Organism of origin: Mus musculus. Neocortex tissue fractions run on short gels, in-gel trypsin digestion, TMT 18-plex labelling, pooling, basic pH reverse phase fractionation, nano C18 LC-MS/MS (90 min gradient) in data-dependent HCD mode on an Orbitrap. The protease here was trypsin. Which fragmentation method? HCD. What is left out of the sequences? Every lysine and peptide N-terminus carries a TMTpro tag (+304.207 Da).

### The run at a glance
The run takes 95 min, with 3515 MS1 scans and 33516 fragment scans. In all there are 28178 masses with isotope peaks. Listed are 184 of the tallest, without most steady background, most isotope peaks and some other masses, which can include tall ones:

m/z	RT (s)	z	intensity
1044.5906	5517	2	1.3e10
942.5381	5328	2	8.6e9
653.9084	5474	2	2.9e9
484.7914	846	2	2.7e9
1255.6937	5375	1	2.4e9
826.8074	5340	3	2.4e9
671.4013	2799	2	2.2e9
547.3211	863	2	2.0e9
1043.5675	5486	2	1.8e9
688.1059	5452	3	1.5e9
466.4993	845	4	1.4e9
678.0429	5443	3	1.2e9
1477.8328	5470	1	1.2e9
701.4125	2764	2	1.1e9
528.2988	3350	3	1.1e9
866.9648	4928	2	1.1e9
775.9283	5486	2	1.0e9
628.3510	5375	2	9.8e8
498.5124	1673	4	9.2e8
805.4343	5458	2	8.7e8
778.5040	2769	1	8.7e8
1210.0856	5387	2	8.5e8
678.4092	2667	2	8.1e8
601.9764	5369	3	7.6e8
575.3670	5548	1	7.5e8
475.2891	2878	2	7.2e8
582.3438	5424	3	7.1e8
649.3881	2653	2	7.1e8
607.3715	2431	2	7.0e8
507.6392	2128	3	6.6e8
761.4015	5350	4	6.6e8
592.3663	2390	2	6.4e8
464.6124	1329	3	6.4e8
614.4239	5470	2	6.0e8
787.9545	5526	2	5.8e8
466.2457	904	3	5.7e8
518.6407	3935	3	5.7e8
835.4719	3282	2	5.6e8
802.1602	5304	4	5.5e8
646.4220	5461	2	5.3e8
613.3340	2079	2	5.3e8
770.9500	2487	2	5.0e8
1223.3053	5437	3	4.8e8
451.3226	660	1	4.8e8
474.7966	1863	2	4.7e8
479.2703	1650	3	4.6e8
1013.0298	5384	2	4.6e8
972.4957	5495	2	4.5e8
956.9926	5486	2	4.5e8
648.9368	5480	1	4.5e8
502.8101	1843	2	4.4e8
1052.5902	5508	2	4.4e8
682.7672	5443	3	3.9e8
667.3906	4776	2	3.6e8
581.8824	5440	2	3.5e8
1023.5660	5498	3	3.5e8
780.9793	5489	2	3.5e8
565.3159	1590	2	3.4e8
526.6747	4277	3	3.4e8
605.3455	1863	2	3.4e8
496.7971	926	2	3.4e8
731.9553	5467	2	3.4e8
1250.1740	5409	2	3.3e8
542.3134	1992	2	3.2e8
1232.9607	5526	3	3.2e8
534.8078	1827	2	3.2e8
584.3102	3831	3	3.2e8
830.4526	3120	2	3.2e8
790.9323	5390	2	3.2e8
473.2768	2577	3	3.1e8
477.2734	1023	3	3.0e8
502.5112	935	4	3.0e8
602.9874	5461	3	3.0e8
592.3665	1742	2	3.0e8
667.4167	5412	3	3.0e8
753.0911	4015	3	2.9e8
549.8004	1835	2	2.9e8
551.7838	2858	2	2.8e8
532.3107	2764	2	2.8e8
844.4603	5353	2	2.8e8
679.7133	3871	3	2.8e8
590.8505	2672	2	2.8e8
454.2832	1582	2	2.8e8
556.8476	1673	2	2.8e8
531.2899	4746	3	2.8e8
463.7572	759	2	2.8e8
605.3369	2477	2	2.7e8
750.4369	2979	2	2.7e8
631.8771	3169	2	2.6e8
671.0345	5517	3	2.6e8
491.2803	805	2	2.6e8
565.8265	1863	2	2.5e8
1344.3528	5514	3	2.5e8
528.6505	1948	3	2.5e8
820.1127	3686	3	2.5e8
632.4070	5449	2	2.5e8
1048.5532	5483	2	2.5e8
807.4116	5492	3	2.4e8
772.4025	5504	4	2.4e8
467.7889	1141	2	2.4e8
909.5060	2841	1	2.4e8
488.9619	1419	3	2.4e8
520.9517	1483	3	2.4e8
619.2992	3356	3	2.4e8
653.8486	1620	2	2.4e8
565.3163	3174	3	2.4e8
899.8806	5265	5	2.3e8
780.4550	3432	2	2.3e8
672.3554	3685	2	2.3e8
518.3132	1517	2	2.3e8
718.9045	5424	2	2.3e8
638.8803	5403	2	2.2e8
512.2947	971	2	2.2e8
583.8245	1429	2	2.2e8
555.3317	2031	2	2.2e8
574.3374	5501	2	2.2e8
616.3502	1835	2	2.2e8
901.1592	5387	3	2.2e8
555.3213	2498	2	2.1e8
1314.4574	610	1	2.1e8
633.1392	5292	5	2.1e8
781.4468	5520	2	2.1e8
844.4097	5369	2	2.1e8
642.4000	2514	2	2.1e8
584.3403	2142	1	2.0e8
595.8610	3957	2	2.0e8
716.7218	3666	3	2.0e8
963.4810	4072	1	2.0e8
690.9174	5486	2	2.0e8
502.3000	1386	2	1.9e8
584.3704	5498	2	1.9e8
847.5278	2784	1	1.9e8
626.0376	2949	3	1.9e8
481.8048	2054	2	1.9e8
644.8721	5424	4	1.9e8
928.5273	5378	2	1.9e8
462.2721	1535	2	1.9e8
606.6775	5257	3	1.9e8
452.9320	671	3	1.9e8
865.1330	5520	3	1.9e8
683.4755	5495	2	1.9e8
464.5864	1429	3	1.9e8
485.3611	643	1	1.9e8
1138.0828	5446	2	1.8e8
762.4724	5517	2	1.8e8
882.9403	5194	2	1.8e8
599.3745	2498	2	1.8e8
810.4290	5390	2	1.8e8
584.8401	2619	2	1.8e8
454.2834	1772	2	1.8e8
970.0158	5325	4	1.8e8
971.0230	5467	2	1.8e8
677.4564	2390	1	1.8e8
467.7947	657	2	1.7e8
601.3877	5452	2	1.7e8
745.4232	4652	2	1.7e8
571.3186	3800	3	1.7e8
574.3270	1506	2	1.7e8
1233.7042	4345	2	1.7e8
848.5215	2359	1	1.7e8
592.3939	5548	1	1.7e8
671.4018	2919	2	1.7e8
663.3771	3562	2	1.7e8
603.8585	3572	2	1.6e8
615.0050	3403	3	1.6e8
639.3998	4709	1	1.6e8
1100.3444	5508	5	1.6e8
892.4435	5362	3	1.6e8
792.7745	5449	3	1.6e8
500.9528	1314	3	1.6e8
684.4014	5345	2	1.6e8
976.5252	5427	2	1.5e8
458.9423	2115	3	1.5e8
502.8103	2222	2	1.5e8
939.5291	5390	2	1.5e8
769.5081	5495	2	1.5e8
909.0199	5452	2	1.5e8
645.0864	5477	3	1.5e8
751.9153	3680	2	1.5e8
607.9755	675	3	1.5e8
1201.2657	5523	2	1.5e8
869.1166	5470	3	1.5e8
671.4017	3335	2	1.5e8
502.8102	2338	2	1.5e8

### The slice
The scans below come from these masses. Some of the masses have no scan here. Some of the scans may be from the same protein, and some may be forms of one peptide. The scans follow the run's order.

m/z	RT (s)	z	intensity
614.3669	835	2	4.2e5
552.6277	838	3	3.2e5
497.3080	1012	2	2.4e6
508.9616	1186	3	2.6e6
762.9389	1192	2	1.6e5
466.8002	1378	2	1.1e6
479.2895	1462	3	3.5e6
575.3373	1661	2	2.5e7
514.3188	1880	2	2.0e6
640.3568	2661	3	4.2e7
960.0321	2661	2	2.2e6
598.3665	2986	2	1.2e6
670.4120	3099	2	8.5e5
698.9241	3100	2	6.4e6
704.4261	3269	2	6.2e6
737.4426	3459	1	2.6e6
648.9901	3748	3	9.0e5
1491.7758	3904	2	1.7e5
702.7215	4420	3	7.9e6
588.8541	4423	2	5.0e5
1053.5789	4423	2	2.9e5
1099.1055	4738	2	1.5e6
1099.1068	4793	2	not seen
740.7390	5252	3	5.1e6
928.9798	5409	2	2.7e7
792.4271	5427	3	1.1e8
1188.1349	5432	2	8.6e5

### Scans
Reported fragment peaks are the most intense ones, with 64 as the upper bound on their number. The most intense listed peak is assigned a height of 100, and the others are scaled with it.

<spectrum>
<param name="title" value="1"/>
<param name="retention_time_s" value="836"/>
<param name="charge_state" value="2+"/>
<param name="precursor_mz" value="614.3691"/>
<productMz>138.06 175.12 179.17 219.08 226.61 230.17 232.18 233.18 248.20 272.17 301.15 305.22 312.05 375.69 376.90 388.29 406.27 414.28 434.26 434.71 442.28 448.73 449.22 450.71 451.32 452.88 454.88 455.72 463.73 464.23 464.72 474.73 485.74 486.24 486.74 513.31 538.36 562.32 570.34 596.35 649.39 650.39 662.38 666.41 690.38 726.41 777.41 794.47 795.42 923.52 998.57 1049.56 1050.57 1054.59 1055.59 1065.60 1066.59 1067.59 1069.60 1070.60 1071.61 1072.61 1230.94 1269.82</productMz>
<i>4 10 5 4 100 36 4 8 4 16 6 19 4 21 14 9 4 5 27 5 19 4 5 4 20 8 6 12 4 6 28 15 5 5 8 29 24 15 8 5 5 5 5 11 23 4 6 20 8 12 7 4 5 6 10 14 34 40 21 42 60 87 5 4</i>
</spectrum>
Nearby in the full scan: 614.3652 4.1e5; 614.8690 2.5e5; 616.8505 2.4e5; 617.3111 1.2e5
Matched peaks: 451.32 y1, 538.36 y2, 666.41 y4, 794.47 y6, 434.26 b1, 562.32 b3, 690.38 b5, 777.41 b6, 649.39 y4-NH3, 406.27 a1, 662.38 a5, 305.22 tag ion
Interpretation: EAGGASK - outside chance; or AEGGASK - outside chance

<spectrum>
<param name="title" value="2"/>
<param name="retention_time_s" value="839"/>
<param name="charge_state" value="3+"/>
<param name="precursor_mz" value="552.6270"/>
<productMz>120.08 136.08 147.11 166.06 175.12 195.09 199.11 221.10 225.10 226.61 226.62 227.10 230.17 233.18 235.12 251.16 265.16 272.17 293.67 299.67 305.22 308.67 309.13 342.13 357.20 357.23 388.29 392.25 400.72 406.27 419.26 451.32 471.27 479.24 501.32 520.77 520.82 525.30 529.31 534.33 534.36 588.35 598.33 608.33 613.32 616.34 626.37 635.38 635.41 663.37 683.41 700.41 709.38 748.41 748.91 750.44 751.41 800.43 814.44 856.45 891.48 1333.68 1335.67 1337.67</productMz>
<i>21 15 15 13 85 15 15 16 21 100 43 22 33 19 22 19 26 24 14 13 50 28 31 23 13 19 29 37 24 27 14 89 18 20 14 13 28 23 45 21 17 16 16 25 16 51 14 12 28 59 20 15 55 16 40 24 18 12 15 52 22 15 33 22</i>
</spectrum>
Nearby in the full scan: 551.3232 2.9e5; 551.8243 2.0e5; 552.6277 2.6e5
Matched peaks: 451.32 y1, 814.44 y4, 520.77 y6^2, 392.25 b1, 529.31 b2, 265.16 b2^2, 616.34 b3, 308.67 b3^2, 357.20 b4^2, 479.24 b6^2, 534.36 y2-H2O, 635.41 y3-CH4SO, 750.44 y4-CH4SO, 598.33 b3-H2O, 299.67 b3-H2O^2, 501.32 a2, 588.35 a3, 342.13 internal PED, 305.22 tag ion
Interpretation: SHSPEDM(ox)TK - secure
Source protein: Protein ABHD13 (Abhd13, Q80UX8)

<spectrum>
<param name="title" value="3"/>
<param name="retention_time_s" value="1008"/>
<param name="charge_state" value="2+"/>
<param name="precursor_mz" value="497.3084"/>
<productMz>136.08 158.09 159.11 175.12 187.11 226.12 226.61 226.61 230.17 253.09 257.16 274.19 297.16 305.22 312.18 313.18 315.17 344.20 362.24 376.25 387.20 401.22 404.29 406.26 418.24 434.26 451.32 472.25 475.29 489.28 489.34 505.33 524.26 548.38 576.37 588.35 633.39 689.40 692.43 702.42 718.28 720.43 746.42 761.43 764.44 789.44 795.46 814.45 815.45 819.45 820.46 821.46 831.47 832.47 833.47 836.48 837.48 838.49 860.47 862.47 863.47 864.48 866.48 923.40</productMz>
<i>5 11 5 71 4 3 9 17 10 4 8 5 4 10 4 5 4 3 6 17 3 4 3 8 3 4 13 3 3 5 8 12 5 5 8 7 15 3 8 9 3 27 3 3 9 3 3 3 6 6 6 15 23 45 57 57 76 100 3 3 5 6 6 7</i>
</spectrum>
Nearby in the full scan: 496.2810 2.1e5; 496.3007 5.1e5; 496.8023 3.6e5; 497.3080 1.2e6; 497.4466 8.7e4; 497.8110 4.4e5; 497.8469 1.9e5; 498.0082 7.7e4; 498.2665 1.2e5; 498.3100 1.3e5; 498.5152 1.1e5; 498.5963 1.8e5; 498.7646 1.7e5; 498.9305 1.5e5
Matched peaks: 175.12 y1, 274.19 y2, 418.24 y4, 489.28 y5, 588.35 y6, 406.26 b1, 505.33 b2, 576.37 b3, 633.39 b4, 720.43 b5, 158.09 y1-NH3, 257.16 y2-NH3, 344.20 y3-NH3, 401.22 y4-NH3, 472.25 y5-NH3, 702.42 b5-H2O, 548.38 a3, 692.43 a5, 315.17 internal VAGS, 305.22 tag ion
Interpretation: TVAGSVR - secure
Source protein: F-box only protein 42 (Fbxo42, Q6PDJ6)

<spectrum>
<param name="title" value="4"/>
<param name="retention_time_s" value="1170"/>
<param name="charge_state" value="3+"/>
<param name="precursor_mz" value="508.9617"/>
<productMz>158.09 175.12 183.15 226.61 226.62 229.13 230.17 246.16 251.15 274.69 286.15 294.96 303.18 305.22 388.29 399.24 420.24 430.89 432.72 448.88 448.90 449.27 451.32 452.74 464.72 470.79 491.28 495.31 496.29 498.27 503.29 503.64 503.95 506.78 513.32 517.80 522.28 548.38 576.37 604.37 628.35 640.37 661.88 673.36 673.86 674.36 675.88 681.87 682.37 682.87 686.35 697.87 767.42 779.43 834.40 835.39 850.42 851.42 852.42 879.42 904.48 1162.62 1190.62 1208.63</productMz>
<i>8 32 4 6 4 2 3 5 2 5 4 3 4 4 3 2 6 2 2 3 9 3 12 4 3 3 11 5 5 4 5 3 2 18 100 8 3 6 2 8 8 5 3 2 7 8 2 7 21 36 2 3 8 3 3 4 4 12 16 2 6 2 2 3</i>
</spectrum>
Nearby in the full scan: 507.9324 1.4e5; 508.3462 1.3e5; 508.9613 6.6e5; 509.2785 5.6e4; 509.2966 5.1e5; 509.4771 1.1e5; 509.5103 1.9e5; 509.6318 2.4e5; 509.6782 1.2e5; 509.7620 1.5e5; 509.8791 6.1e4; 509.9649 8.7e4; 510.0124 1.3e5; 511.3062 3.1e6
Matched peaks: 175.12 y1, 246.16 y2, 303.18 y3, 513.32 y5, 628.35 y6, 517.80 y9^2, 491.28 b2, 604.37 b3, 449.27 b5^2, 506.78 b6^2, 640.37 b9^2, 675.88 b10^2, 158.09 y1-NH3, 229.13 y2-NH3, 286.15 y3-NH3, 399.24 y4-NH3, 496.29 y5-NH3, 767.42 y7-NH3, 904.48 y8-NH3, 452.74 y8-NH3^2, 498.27 b6-NH3^2, 576.37 a3, 503.29 prec-NH3^3, 251.15 internal LH, 522.28 internal LHRD, 305.22 tag ion
Interpretation: GELHRDPLGAR - secure
Source protein: IQ motif and SEC7 domain-containing protein 2 (Iqsec2, Q5DU25)

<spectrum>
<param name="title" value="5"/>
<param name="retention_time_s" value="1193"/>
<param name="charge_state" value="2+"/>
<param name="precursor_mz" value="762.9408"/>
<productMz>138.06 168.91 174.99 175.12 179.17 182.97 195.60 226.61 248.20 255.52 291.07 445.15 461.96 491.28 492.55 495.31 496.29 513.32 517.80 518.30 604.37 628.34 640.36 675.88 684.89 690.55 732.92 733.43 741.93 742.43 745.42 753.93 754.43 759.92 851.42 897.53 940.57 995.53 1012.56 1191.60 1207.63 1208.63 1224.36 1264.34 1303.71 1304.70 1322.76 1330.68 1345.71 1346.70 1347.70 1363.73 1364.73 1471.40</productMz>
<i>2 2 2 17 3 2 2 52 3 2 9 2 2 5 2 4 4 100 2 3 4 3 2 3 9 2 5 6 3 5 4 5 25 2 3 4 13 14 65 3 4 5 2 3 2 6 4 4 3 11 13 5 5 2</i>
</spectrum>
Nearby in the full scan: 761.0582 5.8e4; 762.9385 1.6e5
The same neutral mass as scan 4, in a different charge state and at about the same time. Shared peaks include that scan's b2, b3, b9^2, b10^2, y1, y5, y6 and y9^2.
Matched peaks: 175.12 y1, 513.32 y5, 628.34 y6, 517.80 y9^2, 491.28 b2, 604.37 b3, 897.53 b5, 1012.56 b6, 640.36 b9^2, 675.88 b10^2, 496.29 y5-NH3, 995.53 b6-NH3, 753.93 prec-H2O^2, 754.43 prec-NH3^2
Interpretation: GELHRDPLGAR - probable
Source protein: IQ motif and SEC7 domain-containing protein 2 (Iqsec2, Q5DU25)

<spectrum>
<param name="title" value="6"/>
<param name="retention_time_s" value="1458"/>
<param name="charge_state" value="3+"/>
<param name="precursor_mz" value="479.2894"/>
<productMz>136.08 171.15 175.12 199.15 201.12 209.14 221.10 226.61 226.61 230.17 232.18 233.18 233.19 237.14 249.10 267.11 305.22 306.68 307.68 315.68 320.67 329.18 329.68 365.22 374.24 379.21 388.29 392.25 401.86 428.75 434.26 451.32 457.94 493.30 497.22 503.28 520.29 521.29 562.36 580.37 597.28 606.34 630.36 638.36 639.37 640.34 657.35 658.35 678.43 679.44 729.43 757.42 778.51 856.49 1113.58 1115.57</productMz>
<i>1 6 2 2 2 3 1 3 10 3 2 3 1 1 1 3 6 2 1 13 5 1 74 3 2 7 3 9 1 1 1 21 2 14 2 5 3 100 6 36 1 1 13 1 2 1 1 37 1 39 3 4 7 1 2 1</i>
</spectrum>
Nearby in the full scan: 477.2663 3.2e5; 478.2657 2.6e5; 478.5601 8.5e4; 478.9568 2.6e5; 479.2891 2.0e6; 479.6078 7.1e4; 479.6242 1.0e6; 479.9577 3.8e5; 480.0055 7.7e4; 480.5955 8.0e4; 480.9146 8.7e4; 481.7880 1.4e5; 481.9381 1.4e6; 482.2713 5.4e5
Matched peaks: 451.32 y1, 580.37 y2, 679.44 y3, 778.51 y4, 392.25 b1, 521.29 b2, 658.35 b3, 329.68 b3^2, 757.42 b4, 379.21 b4^2, 856.49 b5, 428.75 b5^2, 562.36 y2-H2O, 503.28 b2-H2O, 640.34 b3-H2O, 320.67 b3-H2O^2, 493.30 a2, 630.36 a3, 729.43 a4, 171.15 internal VV-CO, 199.15 internal VV, 209.14 internal HV-CO, 237.14 internal HV, 249.10 internal EH-H2O, 267.11 internal EH, 305.22 tag ion
Interpretation: SEHVVEK - secure
Source protein: Surfeit locus protein 6 (Surf6, P70279)

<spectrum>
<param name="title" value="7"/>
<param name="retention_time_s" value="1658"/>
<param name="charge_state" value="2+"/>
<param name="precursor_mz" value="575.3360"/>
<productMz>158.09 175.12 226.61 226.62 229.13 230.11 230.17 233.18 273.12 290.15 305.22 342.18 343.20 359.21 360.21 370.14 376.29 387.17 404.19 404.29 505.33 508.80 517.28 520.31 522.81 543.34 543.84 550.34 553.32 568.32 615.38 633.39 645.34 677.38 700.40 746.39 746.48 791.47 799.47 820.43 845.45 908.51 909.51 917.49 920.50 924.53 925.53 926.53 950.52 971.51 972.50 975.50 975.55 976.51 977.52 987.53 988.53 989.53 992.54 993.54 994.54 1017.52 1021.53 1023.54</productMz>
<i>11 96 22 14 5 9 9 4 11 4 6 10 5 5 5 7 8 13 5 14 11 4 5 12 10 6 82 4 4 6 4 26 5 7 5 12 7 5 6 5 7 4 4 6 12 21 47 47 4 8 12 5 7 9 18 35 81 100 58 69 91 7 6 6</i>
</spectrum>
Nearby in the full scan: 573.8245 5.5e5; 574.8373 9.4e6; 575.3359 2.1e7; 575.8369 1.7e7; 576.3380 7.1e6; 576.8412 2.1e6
Matched peaks: 175.12 y1, 290.15 y2, 404.19 y3, 517.28 y4, 645.34 y5, 746.39 y6, 404.29 b1, 505.33 b2, 633.39 b3, 746.48 b4, 975.55 b6, 158.09 y1-NH3, 273.12 y2-NH3, 387.17 y3-NH3, 615.38 b3-H2O, 376.29 a1, 343.20 internal TQI, 305.22 tag ion
Interpretation: VTQINDR - secure
Source protein: WAS/WASL-interacting protein family member 3 (Wipf3, P0C7L0)

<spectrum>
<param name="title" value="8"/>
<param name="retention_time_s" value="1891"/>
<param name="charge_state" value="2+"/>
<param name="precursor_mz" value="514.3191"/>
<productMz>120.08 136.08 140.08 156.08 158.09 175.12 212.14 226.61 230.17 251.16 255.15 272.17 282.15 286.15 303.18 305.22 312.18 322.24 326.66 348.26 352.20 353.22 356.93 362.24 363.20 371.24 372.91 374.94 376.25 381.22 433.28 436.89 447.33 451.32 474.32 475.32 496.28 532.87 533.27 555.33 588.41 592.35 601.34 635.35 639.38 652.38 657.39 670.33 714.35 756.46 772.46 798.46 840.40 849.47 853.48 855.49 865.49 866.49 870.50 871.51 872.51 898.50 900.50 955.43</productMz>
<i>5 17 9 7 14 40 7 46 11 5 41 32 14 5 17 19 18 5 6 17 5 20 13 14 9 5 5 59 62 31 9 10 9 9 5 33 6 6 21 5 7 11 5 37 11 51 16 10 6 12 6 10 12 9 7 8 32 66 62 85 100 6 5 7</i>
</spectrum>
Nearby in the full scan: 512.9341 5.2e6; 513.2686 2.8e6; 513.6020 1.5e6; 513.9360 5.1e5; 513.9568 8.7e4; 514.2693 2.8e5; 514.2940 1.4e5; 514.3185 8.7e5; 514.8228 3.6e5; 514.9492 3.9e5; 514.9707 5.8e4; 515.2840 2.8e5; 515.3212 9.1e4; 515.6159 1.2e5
Matched peaks: 175.12 y1, 272.17 y2, 371.24 y3, 555.33 y5, 652.38 y6, 376.25 b1, 657.39 b4, 756.46 b5, 158.09 y1-NH3, 255.15 y2-NH3, 635.35 y6-NH3, 639.38 b4-H2O, 348.26 a1, 282.15 internal PPS, 381.22 internal PPSV, 305.22 tag ion
Interpretation: APPSVPR - secure
Source protein: Dynamin 3 (Dnm3, E0CXZ8)

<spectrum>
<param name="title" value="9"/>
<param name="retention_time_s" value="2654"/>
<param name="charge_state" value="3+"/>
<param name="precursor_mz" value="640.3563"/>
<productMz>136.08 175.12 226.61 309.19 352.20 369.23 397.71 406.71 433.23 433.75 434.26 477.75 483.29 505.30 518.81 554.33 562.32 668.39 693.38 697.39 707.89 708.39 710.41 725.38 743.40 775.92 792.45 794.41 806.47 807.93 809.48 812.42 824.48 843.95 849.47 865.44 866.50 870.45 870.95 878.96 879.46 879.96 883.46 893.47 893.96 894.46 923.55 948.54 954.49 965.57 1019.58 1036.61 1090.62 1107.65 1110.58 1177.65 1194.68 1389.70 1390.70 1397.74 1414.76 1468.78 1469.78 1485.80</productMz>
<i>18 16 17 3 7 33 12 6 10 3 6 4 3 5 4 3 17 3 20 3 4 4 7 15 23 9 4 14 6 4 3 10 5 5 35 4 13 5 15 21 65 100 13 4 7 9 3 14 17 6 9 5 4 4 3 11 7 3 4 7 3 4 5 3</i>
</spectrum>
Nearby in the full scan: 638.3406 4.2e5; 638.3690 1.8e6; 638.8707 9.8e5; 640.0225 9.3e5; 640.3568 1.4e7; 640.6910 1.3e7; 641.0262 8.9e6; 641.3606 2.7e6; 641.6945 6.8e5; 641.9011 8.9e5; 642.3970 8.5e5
Matched peaks: 175.12 y1, 369.23 y3, 710.41 y6, 809.48 y7, 866.50 y8, 433.75 y8^2, 965.57 y9, 483.29 y9^2, 1036.61 y10, 518.81 y10^2, 1107.65 y11, 554.33 y11^2, 1194.68 y12, 1414.76 y14, 707.89 y14^2, 1485.80 y15, 743.40 y15^2, 434.26 b1, 505.30 b2, 562.32 b3, 725.38 b4, 812.42 b5, 883.46 b6, 954.49 b7, 1110.58 b9, 775.92 b13^2, 352.20 y3-NH3, 693.38 y6-NH3, 792.45 y7-NH3, 849.47 y8-NH3, 948.54 y9-NH3, 1019.58 y10-NH3, 1090.62 y11-NH3, 1177.65 y12-NH3, 1397.74 y14-NH3, 1468.78 y15-NH3, 794.41 b5-H2O, 865.44 b6-H2O, 697.39 a4, 136.08 imm Y, 708.39 y14^2 iso1, 1469.78 y15-NH3 iso1
Interpretation: EAGYSAAVGVGQRPPR - secure
Source protein: IQ motif and SEC7 domain-containing protein 2 (Iqsec2, Q5DU25)

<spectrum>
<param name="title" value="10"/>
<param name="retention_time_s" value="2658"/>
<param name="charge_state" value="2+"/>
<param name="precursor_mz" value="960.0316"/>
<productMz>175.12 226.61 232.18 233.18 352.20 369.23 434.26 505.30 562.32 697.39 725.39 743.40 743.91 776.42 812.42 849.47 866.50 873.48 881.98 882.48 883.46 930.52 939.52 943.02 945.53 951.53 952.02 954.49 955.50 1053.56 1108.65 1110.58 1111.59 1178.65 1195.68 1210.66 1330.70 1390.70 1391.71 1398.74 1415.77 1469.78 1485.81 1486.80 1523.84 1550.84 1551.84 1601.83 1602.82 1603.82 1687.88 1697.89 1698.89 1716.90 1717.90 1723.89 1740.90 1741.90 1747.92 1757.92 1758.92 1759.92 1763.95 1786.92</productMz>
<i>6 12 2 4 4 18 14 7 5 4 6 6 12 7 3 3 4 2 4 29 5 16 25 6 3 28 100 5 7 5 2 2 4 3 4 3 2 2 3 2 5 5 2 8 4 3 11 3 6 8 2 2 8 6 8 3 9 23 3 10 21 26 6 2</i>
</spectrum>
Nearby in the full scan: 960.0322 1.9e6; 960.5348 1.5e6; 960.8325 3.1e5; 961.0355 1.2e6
Same neutral mass as scan 9, in a different charge state and at about the same time. Recurring here: scan 9's b6, b7, b9, y1, y3, y8, y15 and y15^2.
Matched peaks: 175.12 y1, 369.23 y3, 866.50 y8, 1485.81 y15, 743.40 y15^2, 434.26 b1, 505.30 b2, 562.32 b3, 725.39 b4, 812.42 b5, 883.46 b6, 954.49 b7, 1053.56 b8, 1110.58 b9, 1550.84 b13, 352.20 y3-NH3, 849.47 y8-NH3, 697.39 a4
Interpretation: EAGYSAAVGVGQRPPR - secure
Source protein: IQ motif and SEC7 domain-containing protein 2 (Iqsec2, Q5DU25)

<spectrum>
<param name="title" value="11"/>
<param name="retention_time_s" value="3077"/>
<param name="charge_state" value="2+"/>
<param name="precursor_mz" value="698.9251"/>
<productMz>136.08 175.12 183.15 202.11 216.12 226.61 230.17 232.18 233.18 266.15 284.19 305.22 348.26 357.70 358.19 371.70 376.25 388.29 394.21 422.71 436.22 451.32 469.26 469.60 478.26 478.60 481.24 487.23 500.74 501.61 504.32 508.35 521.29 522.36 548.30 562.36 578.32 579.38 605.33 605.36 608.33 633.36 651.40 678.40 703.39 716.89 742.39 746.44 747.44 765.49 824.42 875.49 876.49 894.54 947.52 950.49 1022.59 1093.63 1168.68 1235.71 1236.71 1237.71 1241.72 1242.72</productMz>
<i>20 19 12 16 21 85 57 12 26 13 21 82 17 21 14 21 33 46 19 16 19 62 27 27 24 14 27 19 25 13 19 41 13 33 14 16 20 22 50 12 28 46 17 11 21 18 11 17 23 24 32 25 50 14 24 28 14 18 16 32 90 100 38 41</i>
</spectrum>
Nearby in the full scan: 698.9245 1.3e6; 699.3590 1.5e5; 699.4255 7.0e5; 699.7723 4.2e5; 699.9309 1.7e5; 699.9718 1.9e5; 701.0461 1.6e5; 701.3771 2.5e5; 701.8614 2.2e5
Matched peaks: 451.32 y1, 522.36 y2, 651.40 y3, 376.25 b1, 504.32 b2, 633.36 b3, 746.44 b4, 875.49 b5, 348.26 a1, 605.36 a3, 305.22 tag ion
Interpretation: AQELEAK - secure
Source protein: Surfeit locus protein 6 (Surf6, P70279)

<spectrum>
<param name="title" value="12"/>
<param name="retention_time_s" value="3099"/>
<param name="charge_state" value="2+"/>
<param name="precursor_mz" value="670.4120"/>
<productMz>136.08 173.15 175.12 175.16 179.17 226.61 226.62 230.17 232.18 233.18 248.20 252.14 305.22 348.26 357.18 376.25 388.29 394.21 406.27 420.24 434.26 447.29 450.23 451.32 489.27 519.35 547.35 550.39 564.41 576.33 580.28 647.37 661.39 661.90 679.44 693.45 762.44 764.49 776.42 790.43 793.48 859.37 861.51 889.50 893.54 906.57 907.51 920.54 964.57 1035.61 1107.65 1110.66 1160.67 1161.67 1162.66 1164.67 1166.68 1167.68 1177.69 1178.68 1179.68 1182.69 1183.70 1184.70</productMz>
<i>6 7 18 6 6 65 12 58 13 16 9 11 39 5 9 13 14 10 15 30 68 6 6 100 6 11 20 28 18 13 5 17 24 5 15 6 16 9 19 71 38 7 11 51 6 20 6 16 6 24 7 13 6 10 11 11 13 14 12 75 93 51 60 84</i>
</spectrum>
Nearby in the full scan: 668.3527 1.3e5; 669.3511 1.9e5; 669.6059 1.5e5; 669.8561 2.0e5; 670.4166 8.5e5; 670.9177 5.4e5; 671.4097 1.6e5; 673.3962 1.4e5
Matched peaks: 451.32 y1, 564.41 y2, 693.45 y3, 764.49 y4, 893.54 y5, 964.57 y6, 376.25 b1, 447.29 b2, 576.33 b3, 647.37 b4, 776.42 b5, 889.50 b6, 348.26 a1, 861.51 a6, 661.90 prec-NH3^2, 305.22 tag ion
Interpretation: AAEAELK - secure
Source protein: Intraflagellar transport protein 56 (Ift56, Q8BS45)

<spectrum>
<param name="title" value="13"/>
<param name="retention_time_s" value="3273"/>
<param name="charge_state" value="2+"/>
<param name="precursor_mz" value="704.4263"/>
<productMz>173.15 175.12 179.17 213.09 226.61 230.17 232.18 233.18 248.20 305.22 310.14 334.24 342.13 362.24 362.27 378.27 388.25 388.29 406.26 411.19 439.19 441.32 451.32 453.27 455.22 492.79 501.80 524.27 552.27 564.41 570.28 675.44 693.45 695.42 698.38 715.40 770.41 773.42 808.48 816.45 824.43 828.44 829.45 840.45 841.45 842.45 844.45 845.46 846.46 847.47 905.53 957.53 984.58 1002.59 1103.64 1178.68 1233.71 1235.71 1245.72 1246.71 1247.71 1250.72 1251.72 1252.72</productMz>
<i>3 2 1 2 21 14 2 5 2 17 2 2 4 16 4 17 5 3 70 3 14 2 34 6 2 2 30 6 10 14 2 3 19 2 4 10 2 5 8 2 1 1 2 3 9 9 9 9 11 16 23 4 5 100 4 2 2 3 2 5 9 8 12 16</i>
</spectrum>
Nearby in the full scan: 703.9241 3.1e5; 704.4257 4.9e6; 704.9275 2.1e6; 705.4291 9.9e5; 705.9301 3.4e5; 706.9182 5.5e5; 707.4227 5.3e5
Matched peaks: 451.32 y1, 564.41 y2, 693.45 y3, 808.48 y4, 905.53 y5, 453.27 y5^2, 1002.59 y6, 501.80 y6^2, 406.26 b1, 715.40 b4, 844.45 b5, 957.53 b6, 675.44 y3-H2O, 984.58 y6-H2O, 492.79 y6-H2O^2, 378.27 a1, 816.45 a5, 695.42 prec-H2O^2, 213.09 internal PD, 310.14 internal PPD, 342.13 internal PDE, 439.19 internal PPDE, 455.22 internal PDEI, 552.27 internal PPDEI, 305.22 tag ion
Interpretation: TPPDEIK - secure
Source protein: SCY1-like protein 2 (Scyl2, Q8CFE4)

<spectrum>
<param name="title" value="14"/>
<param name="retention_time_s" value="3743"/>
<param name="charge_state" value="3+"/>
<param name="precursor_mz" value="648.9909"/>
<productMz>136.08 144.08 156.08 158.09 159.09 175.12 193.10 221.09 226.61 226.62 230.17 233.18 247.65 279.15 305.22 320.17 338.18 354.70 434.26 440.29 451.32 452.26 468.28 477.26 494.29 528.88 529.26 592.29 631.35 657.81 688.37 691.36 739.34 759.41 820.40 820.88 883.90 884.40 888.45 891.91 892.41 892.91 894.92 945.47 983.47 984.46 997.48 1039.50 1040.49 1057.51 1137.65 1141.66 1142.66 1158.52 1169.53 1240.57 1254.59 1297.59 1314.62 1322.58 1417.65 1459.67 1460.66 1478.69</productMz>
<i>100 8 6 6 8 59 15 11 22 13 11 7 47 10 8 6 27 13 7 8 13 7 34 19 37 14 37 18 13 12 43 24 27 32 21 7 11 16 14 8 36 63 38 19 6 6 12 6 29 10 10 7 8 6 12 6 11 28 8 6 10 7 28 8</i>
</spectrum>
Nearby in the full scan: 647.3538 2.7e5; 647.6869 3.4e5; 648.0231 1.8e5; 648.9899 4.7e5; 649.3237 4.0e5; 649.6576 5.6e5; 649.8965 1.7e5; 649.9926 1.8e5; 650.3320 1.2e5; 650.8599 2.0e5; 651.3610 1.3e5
Matched peaks: 175.12 y1, 338.18 y2, 494.29 y3, 247.65 y3^2, 354.70 y5^2, 1057.51 y8, 529.26 y8^2, 1314.62 y11, 657.81 y11^2, 739.34 y12^2, 468.28 b1, 631.35 b2, 688.37 b3, 759.41 b4, 888.45 b5, 945.47 b6, 158.09 y1-NH3, 320.17 y2-H2O, 477.26 y3-NH3, 592.29 y4-NH3, 691.36 y5-NH3, 820.40 y6-NH3, 983.47 y7-NH3, 1039.50 y8-H2O, 1040.49 y8-NH3, 1169.53 y9-NH3, 1240.57 y10-NH3, 1297.59 y11-NH3, 1459.67 y12-H2O, 1460.66 y12-NH3, 440.29 a1, 193.10 internal YG-CO, 221.09 internal YG, 136.08 imm Y, 305.22 tag ion, 984.46 y7-NH3 iso1
Interpretation: YYGAEGYEVDRYR - secure
Source protein: ATP-binding cassette sub-family B member 6 (Abcb6, Q9DC29)

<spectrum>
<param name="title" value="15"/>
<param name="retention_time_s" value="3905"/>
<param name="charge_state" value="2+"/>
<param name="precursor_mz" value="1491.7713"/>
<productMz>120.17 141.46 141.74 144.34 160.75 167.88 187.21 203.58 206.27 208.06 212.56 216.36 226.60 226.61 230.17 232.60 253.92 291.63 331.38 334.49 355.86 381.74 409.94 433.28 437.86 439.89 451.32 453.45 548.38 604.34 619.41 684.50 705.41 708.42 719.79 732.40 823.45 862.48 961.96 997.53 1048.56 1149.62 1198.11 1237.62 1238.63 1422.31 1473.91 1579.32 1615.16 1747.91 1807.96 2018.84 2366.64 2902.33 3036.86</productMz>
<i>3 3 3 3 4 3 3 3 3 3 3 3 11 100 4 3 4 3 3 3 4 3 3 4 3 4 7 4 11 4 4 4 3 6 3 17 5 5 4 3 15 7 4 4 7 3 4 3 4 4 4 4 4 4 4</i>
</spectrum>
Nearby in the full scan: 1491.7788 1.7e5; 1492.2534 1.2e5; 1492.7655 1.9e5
Matched peaks: 451.32 y1, 708.42 y3, 823.45 y4, 1048.56 y6, 1149.62 y7, 433.28 b1, 604.34 b4, 732.40 b5, 1237.62 b10
Interpretation: QGGGQPSSFSPGQSQVTPQDQEK - probable
Source protein: Cleavage stimulation factor subunit 2 tau variant (Cstf2t, Q8C7E9)

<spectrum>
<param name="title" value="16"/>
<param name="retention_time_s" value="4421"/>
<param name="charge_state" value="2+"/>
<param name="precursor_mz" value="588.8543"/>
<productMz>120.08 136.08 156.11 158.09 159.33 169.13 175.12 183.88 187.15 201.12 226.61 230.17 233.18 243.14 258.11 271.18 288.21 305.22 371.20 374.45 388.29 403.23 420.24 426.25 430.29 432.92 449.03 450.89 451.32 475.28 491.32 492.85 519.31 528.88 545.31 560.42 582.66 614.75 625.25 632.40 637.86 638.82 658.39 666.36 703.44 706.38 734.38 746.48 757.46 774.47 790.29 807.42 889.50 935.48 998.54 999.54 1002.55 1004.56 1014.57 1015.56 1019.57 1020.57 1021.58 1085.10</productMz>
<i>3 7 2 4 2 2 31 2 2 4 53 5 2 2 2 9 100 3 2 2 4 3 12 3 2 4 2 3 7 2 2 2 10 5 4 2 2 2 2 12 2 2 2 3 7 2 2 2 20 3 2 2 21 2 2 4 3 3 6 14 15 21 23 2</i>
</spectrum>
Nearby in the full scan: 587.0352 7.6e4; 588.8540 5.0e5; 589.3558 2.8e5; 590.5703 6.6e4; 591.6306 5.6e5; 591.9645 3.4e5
Matched peaks: 175.12 y1, 288.21 y2, 403.23 y3, 545.31 y5, 658.39 y6, 757.46 y7, 420.24 b1, 519.31 b2, 632.40 b3, 703.44 b4, 774.47 b5, 889.50 b6, 158.09 y1-NH3, 271.18 y2-NH3, 491.32 a2, 746.48 a5, 258.11 internal AAD, 371.20 internal LAAD, 305.22 tag ion
Interpretation: DVLAADLR - secure
Source protein: Protein mono-ADP-ribosyltransferase PARP16 (Parp16, Q7TMM8)

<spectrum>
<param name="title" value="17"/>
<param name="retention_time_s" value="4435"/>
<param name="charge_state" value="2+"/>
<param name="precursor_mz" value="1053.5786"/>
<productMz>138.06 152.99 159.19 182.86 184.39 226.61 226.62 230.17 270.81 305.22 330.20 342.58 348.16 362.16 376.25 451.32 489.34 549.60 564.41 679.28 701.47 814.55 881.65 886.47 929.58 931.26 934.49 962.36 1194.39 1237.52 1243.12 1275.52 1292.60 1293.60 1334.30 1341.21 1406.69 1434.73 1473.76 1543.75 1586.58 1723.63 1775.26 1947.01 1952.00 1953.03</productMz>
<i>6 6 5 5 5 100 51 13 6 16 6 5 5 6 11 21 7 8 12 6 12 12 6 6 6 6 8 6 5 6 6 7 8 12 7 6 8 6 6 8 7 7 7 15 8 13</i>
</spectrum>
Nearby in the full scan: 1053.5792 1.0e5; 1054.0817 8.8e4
Matched peaks: 451.32 y1, 564.41 y2, 701.47 y3, 814.55 y4, 929.58 y5, 376.25 b1, 489.34 b2, 934.49 b6, 1292.60 b9, 305.22 tag ion, 1293.60 b9 iso1
Interpretation: ALSQDDQDDIHLK - secure
Source protein: Ras-specific guanine nucleotide-releasing factor 2 (Rasgrf2, P70392)

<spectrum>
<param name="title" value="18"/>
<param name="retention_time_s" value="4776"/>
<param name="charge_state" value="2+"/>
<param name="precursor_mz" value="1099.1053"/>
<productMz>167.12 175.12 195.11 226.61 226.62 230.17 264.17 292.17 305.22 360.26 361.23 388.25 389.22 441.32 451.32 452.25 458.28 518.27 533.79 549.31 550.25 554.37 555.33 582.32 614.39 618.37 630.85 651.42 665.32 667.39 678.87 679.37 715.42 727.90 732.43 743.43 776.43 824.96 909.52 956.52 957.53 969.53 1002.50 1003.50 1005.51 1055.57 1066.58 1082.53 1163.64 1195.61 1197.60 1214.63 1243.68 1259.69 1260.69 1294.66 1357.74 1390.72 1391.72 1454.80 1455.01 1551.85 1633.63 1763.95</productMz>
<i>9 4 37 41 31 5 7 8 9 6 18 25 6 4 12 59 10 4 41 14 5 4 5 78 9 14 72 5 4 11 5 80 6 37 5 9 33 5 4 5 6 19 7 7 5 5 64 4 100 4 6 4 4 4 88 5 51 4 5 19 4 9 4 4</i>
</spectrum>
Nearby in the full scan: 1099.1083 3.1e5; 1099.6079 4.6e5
Matched peaks: 451.32 y1, 614.39 y2, 743.43 y3, 969.53 y5, 1066.58 y6, 1163.64 y7, 582.32 y7^2, 1260.69 y8, 630.85 y8^2, 1357.74 y9, 679.37 y9^2, 727.90 y10^2, 1551.85 y11, 776.43 y11^2, 824.96 y12^2, 452.25 b1, 549.31 b2, 618.37 a3, 167.12 internal PP-CO, 195.11 internal PP, 292.17 internal PPP, 389.22 internal PPPP, 518.27 internal PPPPE, 550.25 internal PPPEE, 305.22 tag ion
Interpretation: M(ox)PPPPPPPPPEEYK - secure
Source protein: IQ motif and SEC7 domain-containing protein 2 (Iqsec2, Q5DU25)

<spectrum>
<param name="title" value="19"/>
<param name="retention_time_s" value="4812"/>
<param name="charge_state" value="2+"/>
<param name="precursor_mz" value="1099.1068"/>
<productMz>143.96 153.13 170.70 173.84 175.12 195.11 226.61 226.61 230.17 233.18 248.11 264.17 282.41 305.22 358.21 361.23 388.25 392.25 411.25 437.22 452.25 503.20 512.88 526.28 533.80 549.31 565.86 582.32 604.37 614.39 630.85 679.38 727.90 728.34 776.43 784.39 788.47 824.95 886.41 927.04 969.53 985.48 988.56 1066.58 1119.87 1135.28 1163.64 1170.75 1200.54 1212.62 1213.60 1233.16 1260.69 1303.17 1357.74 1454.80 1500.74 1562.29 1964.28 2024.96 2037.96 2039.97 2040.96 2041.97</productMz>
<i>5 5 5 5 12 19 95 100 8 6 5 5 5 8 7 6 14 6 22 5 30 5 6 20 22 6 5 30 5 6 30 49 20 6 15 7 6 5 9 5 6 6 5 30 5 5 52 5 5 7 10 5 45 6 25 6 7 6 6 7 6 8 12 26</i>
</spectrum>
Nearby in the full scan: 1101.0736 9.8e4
The same precursor as scan 18. Shared peaks include that scan's y7^2, y8, y8^2, y9, y9^2, y10^2, y11^2 and y12^2.
Matched peaks: 614.39 y2, 969.53 y5, 1066.58 y6, 1163.64 y7, 582.32 y7^2, 1260.69 y8, 630.85 y8^2, 1357.74 y9, 679.38 y9^2, 1454.80 y10, 727.90 y10^2, 776.43 y11^2, 824.95 y12^2, 452.25 b1, 549.31 b2, 305.22 tag ion
Interpretation: M(ox)PPPPPPPPPEEYK - secure
Source protein: IQ motif and SEC7 domain-containing protein 2 (Iqsec2, Q5DU25)

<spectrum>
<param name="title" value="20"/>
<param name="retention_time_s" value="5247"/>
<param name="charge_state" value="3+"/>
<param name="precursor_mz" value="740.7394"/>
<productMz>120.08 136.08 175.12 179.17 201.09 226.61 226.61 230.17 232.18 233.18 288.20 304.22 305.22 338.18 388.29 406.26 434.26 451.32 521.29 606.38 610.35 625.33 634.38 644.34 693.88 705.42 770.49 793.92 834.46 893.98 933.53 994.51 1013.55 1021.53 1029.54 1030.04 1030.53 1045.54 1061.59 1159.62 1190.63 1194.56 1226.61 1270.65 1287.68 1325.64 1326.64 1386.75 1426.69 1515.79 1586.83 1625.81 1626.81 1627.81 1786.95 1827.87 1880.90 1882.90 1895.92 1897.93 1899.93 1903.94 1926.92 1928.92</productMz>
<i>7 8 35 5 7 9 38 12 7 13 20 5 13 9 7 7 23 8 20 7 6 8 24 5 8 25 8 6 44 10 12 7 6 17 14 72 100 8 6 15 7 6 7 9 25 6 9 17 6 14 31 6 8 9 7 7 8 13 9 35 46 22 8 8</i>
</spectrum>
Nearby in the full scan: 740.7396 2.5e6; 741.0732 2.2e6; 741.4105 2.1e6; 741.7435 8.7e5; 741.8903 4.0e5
Matched peaks: 175.12 y1, 338.18 y2, 770.49 y3, 1159.62 y6, 1287.68 y7, 644.34 y7^2, 1386.75 y8, 693.88 y8^2, 1515.79 y9, 1586.83 y10, 793.92 y10^2, 1786.95 y12, 893.98 y12^2, 434.26 b1, 521.29 b2, 634.38 b3, 705.42 b4, 834.46 b5, 933.53 b6, 1061.59 b7, 1190.63 b8, 1013.55 y5-NH3, 1270.65 y7-NH3, 406.26 a1, 606.38 a3, 136.08 imm Y, 305.22 tag ion
Interpretation: ESIAEVQEMEKYR - secure
Source protein: IQ motif and SEC7 domain-containing protein 2 (Iqsec2, Q5DU25)

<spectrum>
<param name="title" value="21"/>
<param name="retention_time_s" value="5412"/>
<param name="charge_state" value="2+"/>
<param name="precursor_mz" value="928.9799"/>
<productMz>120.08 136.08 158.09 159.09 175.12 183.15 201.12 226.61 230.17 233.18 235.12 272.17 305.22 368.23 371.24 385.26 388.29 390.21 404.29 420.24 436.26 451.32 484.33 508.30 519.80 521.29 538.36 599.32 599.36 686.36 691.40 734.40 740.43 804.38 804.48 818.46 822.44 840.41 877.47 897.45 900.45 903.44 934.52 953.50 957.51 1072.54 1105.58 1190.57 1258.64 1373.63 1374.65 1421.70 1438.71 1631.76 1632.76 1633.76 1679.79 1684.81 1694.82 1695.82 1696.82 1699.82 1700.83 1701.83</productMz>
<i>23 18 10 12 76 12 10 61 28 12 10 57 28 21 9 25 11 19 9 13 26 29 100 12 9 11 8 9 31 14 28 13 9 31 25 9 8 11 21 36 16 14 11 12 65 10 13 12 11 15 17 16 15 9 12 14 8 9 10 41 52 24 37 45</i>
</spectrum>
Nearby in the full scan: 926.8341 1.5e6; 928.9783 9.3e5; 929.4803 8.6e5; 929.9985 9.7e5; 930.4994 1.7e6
Matched peaks: 175.12 y1, 385.26 y3, 484.33 y4, 599.36 y5, 957.51 y9, 1072.54 y10, 1258.64 y12, 1421.70 y13, 436.26 b1, 599.32 b2, 686.36 b3, 900.45 b5, 1373.63 b10, 158.09 y1-NH3, 368.23 y3-NH3, 136.08 imm Y, 305.22 tag ion
Interpretation: MYSVDGVSDDVPIR - secure
Source protein: NMDA receptor synaptonuclear signaling and neuronal migration factor (Nsmf, Q99NF2)

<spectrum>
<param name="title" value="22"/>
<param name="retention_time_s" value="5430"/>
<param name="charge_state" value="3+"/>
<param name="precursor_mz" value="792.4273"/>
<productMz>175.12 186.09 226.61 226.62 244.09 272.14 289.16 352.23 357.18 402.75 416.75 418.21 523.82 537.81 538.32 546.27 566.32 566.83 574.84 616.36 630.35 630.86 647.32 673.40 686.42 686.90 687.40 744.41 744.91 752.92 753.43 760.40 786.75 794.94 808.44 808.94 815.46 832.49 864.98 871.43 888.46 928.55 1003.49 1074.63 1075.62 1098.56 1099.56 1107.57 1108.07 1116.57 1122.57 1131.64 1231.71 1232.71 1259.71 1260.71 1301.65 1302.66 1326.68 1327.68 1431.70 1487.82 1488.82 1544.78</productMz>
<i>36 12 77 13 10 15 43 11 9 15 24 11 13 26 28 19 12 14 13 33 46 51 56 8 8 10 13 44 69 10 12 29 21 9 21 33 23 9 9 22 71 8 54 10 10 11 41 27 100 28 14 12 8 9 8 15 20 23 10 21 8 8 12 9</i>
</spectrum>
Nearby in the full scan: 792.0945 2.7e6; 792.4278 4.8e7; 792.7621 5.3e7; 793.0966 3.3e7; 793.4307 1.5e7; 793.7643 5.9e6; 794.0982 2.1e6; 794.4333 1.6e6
Matched peaks: 175.12 y1, 289.16 y2, 418.21 y3, 546.27 y4, 647.32 y5, 760.40 y6, 888.46 y7, 1003.49 y8, 1116.57 y9, 1301.65 y11, 352.23 b3^2, 832.49 b4, 416.75 b4^2, 1074.63 b6, 537.81 b6^2, 1131.64 b7, 566.32 b7^2, 1259.71 b8, 630.35 b8^2, 686.90 b9^2, 1487.82 b10, 744.41 b10^2, 808.44 b11^2, 864.98 b12^2, 272.14 y2-NH3, 871.43 y7-NH3, 1098.56 y9-H2O, 686.42 b3-NH3, 815.46 b4-NH3, 928.55 b5-NH3, 1231.71 a8, 786.75 prec-NH3^3, 186.09 internal GQ, 244.09 internal DQ, 357.18 internal QLD, 538.32 b6^2 iso1, 566.83 b7^2 iso1, 630.86 b8^2 iso1, 687.40 b9^2 iso1, 744.91 b10^2 iso1, 808.94 b11^2 iso1, 1075.62 b6 iso1, 1232.71 a8 iso1, 1302.66 y11 iso1, 1488.82 b10 iso1
Interpretation: RIEELEGQLDQLTQENR - secure
Source protein: IQ motif and SEC7 domain-containing protein 2 (Iqsec2, Q5DU25)

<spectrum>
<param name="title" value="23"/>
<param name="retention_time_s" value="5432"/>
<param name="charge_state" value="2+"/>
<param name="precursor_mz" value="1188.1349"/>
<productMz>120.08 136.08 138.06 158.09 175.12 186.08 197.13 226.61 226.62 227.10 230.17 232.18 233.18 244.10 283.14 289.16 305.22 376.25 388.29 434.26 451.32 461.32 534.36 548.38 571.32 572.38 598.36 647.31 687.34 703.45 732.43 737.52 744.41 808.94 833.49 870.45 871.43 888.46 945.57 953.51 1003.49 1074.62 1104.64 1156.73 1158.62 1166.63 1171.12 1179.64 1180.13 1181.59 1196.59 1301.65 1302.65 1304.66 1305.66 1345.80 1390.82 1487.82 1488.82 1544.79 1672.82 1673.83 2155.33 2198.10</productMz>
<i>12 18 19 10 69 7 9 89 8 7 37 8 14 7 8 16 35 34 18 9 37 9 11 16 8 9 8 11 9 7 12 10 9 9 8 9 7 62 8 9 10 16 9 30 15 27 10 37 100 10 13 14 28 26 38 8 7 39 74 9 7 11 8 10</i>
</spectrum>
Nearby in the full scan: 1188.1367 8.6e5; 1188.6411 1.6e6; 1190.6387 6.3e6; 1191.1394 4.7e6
Same neutral mass as scan 22, at another charge and at about the same time. The peaks in common include scan 22's b10, b10^2, y1, y2, y5, y7, y8 and y11.
Matched peaks: 175.12 y1, 289.16 y2, 647.31 y5, 888.46 y7, 1003.49 y8, 1301.65 y11, 1672.82 y14, 461.32 b1, 703.45 b3, 945.57 b5, 1074.62 b6, 1487.82 b10, 744.41 b10^2, 158.09 y1-NH3, 870.45 y7-H2O, 871.43 y7-NH3, 305.22 tag ion, 1673.83 y14 iso1
Interpretation: RIEELEGQLDQLTQENR - secure
Source protein: IQ motif and SEC7 domain-containing protein 2 (Iqsec2, Q5DU25)

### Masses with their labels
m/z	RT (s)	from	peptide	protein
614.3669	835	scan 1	EAGGASK (only a guess)	-
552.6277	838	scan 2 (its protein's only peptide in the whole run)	SHSPEDM(ox)TK	Abhd13 (rests on one peptide)
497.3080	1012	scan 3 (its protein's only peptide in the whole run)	TVAGSVR	Fbxo42 (rests on one peptide)
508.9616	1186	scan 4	GELHRDPLGAR	Iqsec2
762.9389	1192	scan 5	GELHRDPLGAR	Iqsec2
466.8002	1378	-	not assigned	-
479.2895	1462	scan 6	SEHVVEK	Surf6
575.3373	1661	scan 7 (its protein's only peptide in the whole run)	VTQINDR	Wipf3 (rests on one peptide)
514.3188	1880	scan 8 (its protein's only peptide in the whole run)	APPSVPR	Dnm3 (rests on one peptide)
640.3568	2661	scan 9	EAGYSAAVGVGQRPPR	Iqsec2
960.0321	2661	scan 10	EAGYSAAVGVGQRPPR	Iqsec2
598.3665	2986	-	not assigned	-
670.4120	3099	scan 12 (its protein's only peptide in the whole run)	AAEAELK	Ift56 (rests on one peptide)
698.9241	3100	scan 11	AQELEAK	Surf6
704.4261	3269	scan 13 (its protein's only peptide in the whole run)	TPPDEIK	Scyl2 (rests on one peptide)
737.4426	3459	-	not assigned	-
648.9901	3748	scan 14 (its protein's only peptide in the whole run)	YYGAEGYEVDRYR	Abcb6 (rests on one peptide)
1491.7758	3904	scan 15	QGGGQPSSFSPGQSQVTPQDQEK	Cstf2t
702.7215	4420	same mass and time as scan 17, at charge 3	ALSQDDQDDIHLK	Rasgrf2
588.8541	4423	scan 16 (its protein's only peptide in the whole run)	DVLAADLR	Parp16 (rests on one peptide)
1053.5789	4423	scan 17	ALSQDDQDDIHLK	Rasgrf2
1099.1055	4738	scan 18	M(ox)PPPPPPPPPEEYK	Iqsec2
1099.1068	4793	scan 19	M(ox)PPPPPPPPPEEYK	Iqsec2
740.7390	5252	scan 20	ESIAEVQEMEKYR	Iqsec2
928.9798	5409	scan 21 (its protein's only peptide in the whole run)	MYSVDGVSDDVPIR	Nsmf (rests on one peptide)
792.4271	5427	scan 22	RIEELEGQLDQLTQENR	Iqsec2
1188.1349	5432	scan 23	RIEELEGQLDQLTQENR	Iqsec2

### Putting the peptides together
- Scans 4, 5, 9, 10, 18, 19, 20, 22 and 23: 5 peptides of IQ motif and SEC7 domain-containing protein 2 (Iqsec2, Q5DU25). These scans cover residues 43-59, 70-80, 185-200, 1068-1080 and 1170-1183 of its 1478 residues.
- Scans 6 and 11: 2 peptides of Surfeit locus protein 6 (Surf6, P70279). These scans cover residues 255-261 and 305-311 of its 355 residues.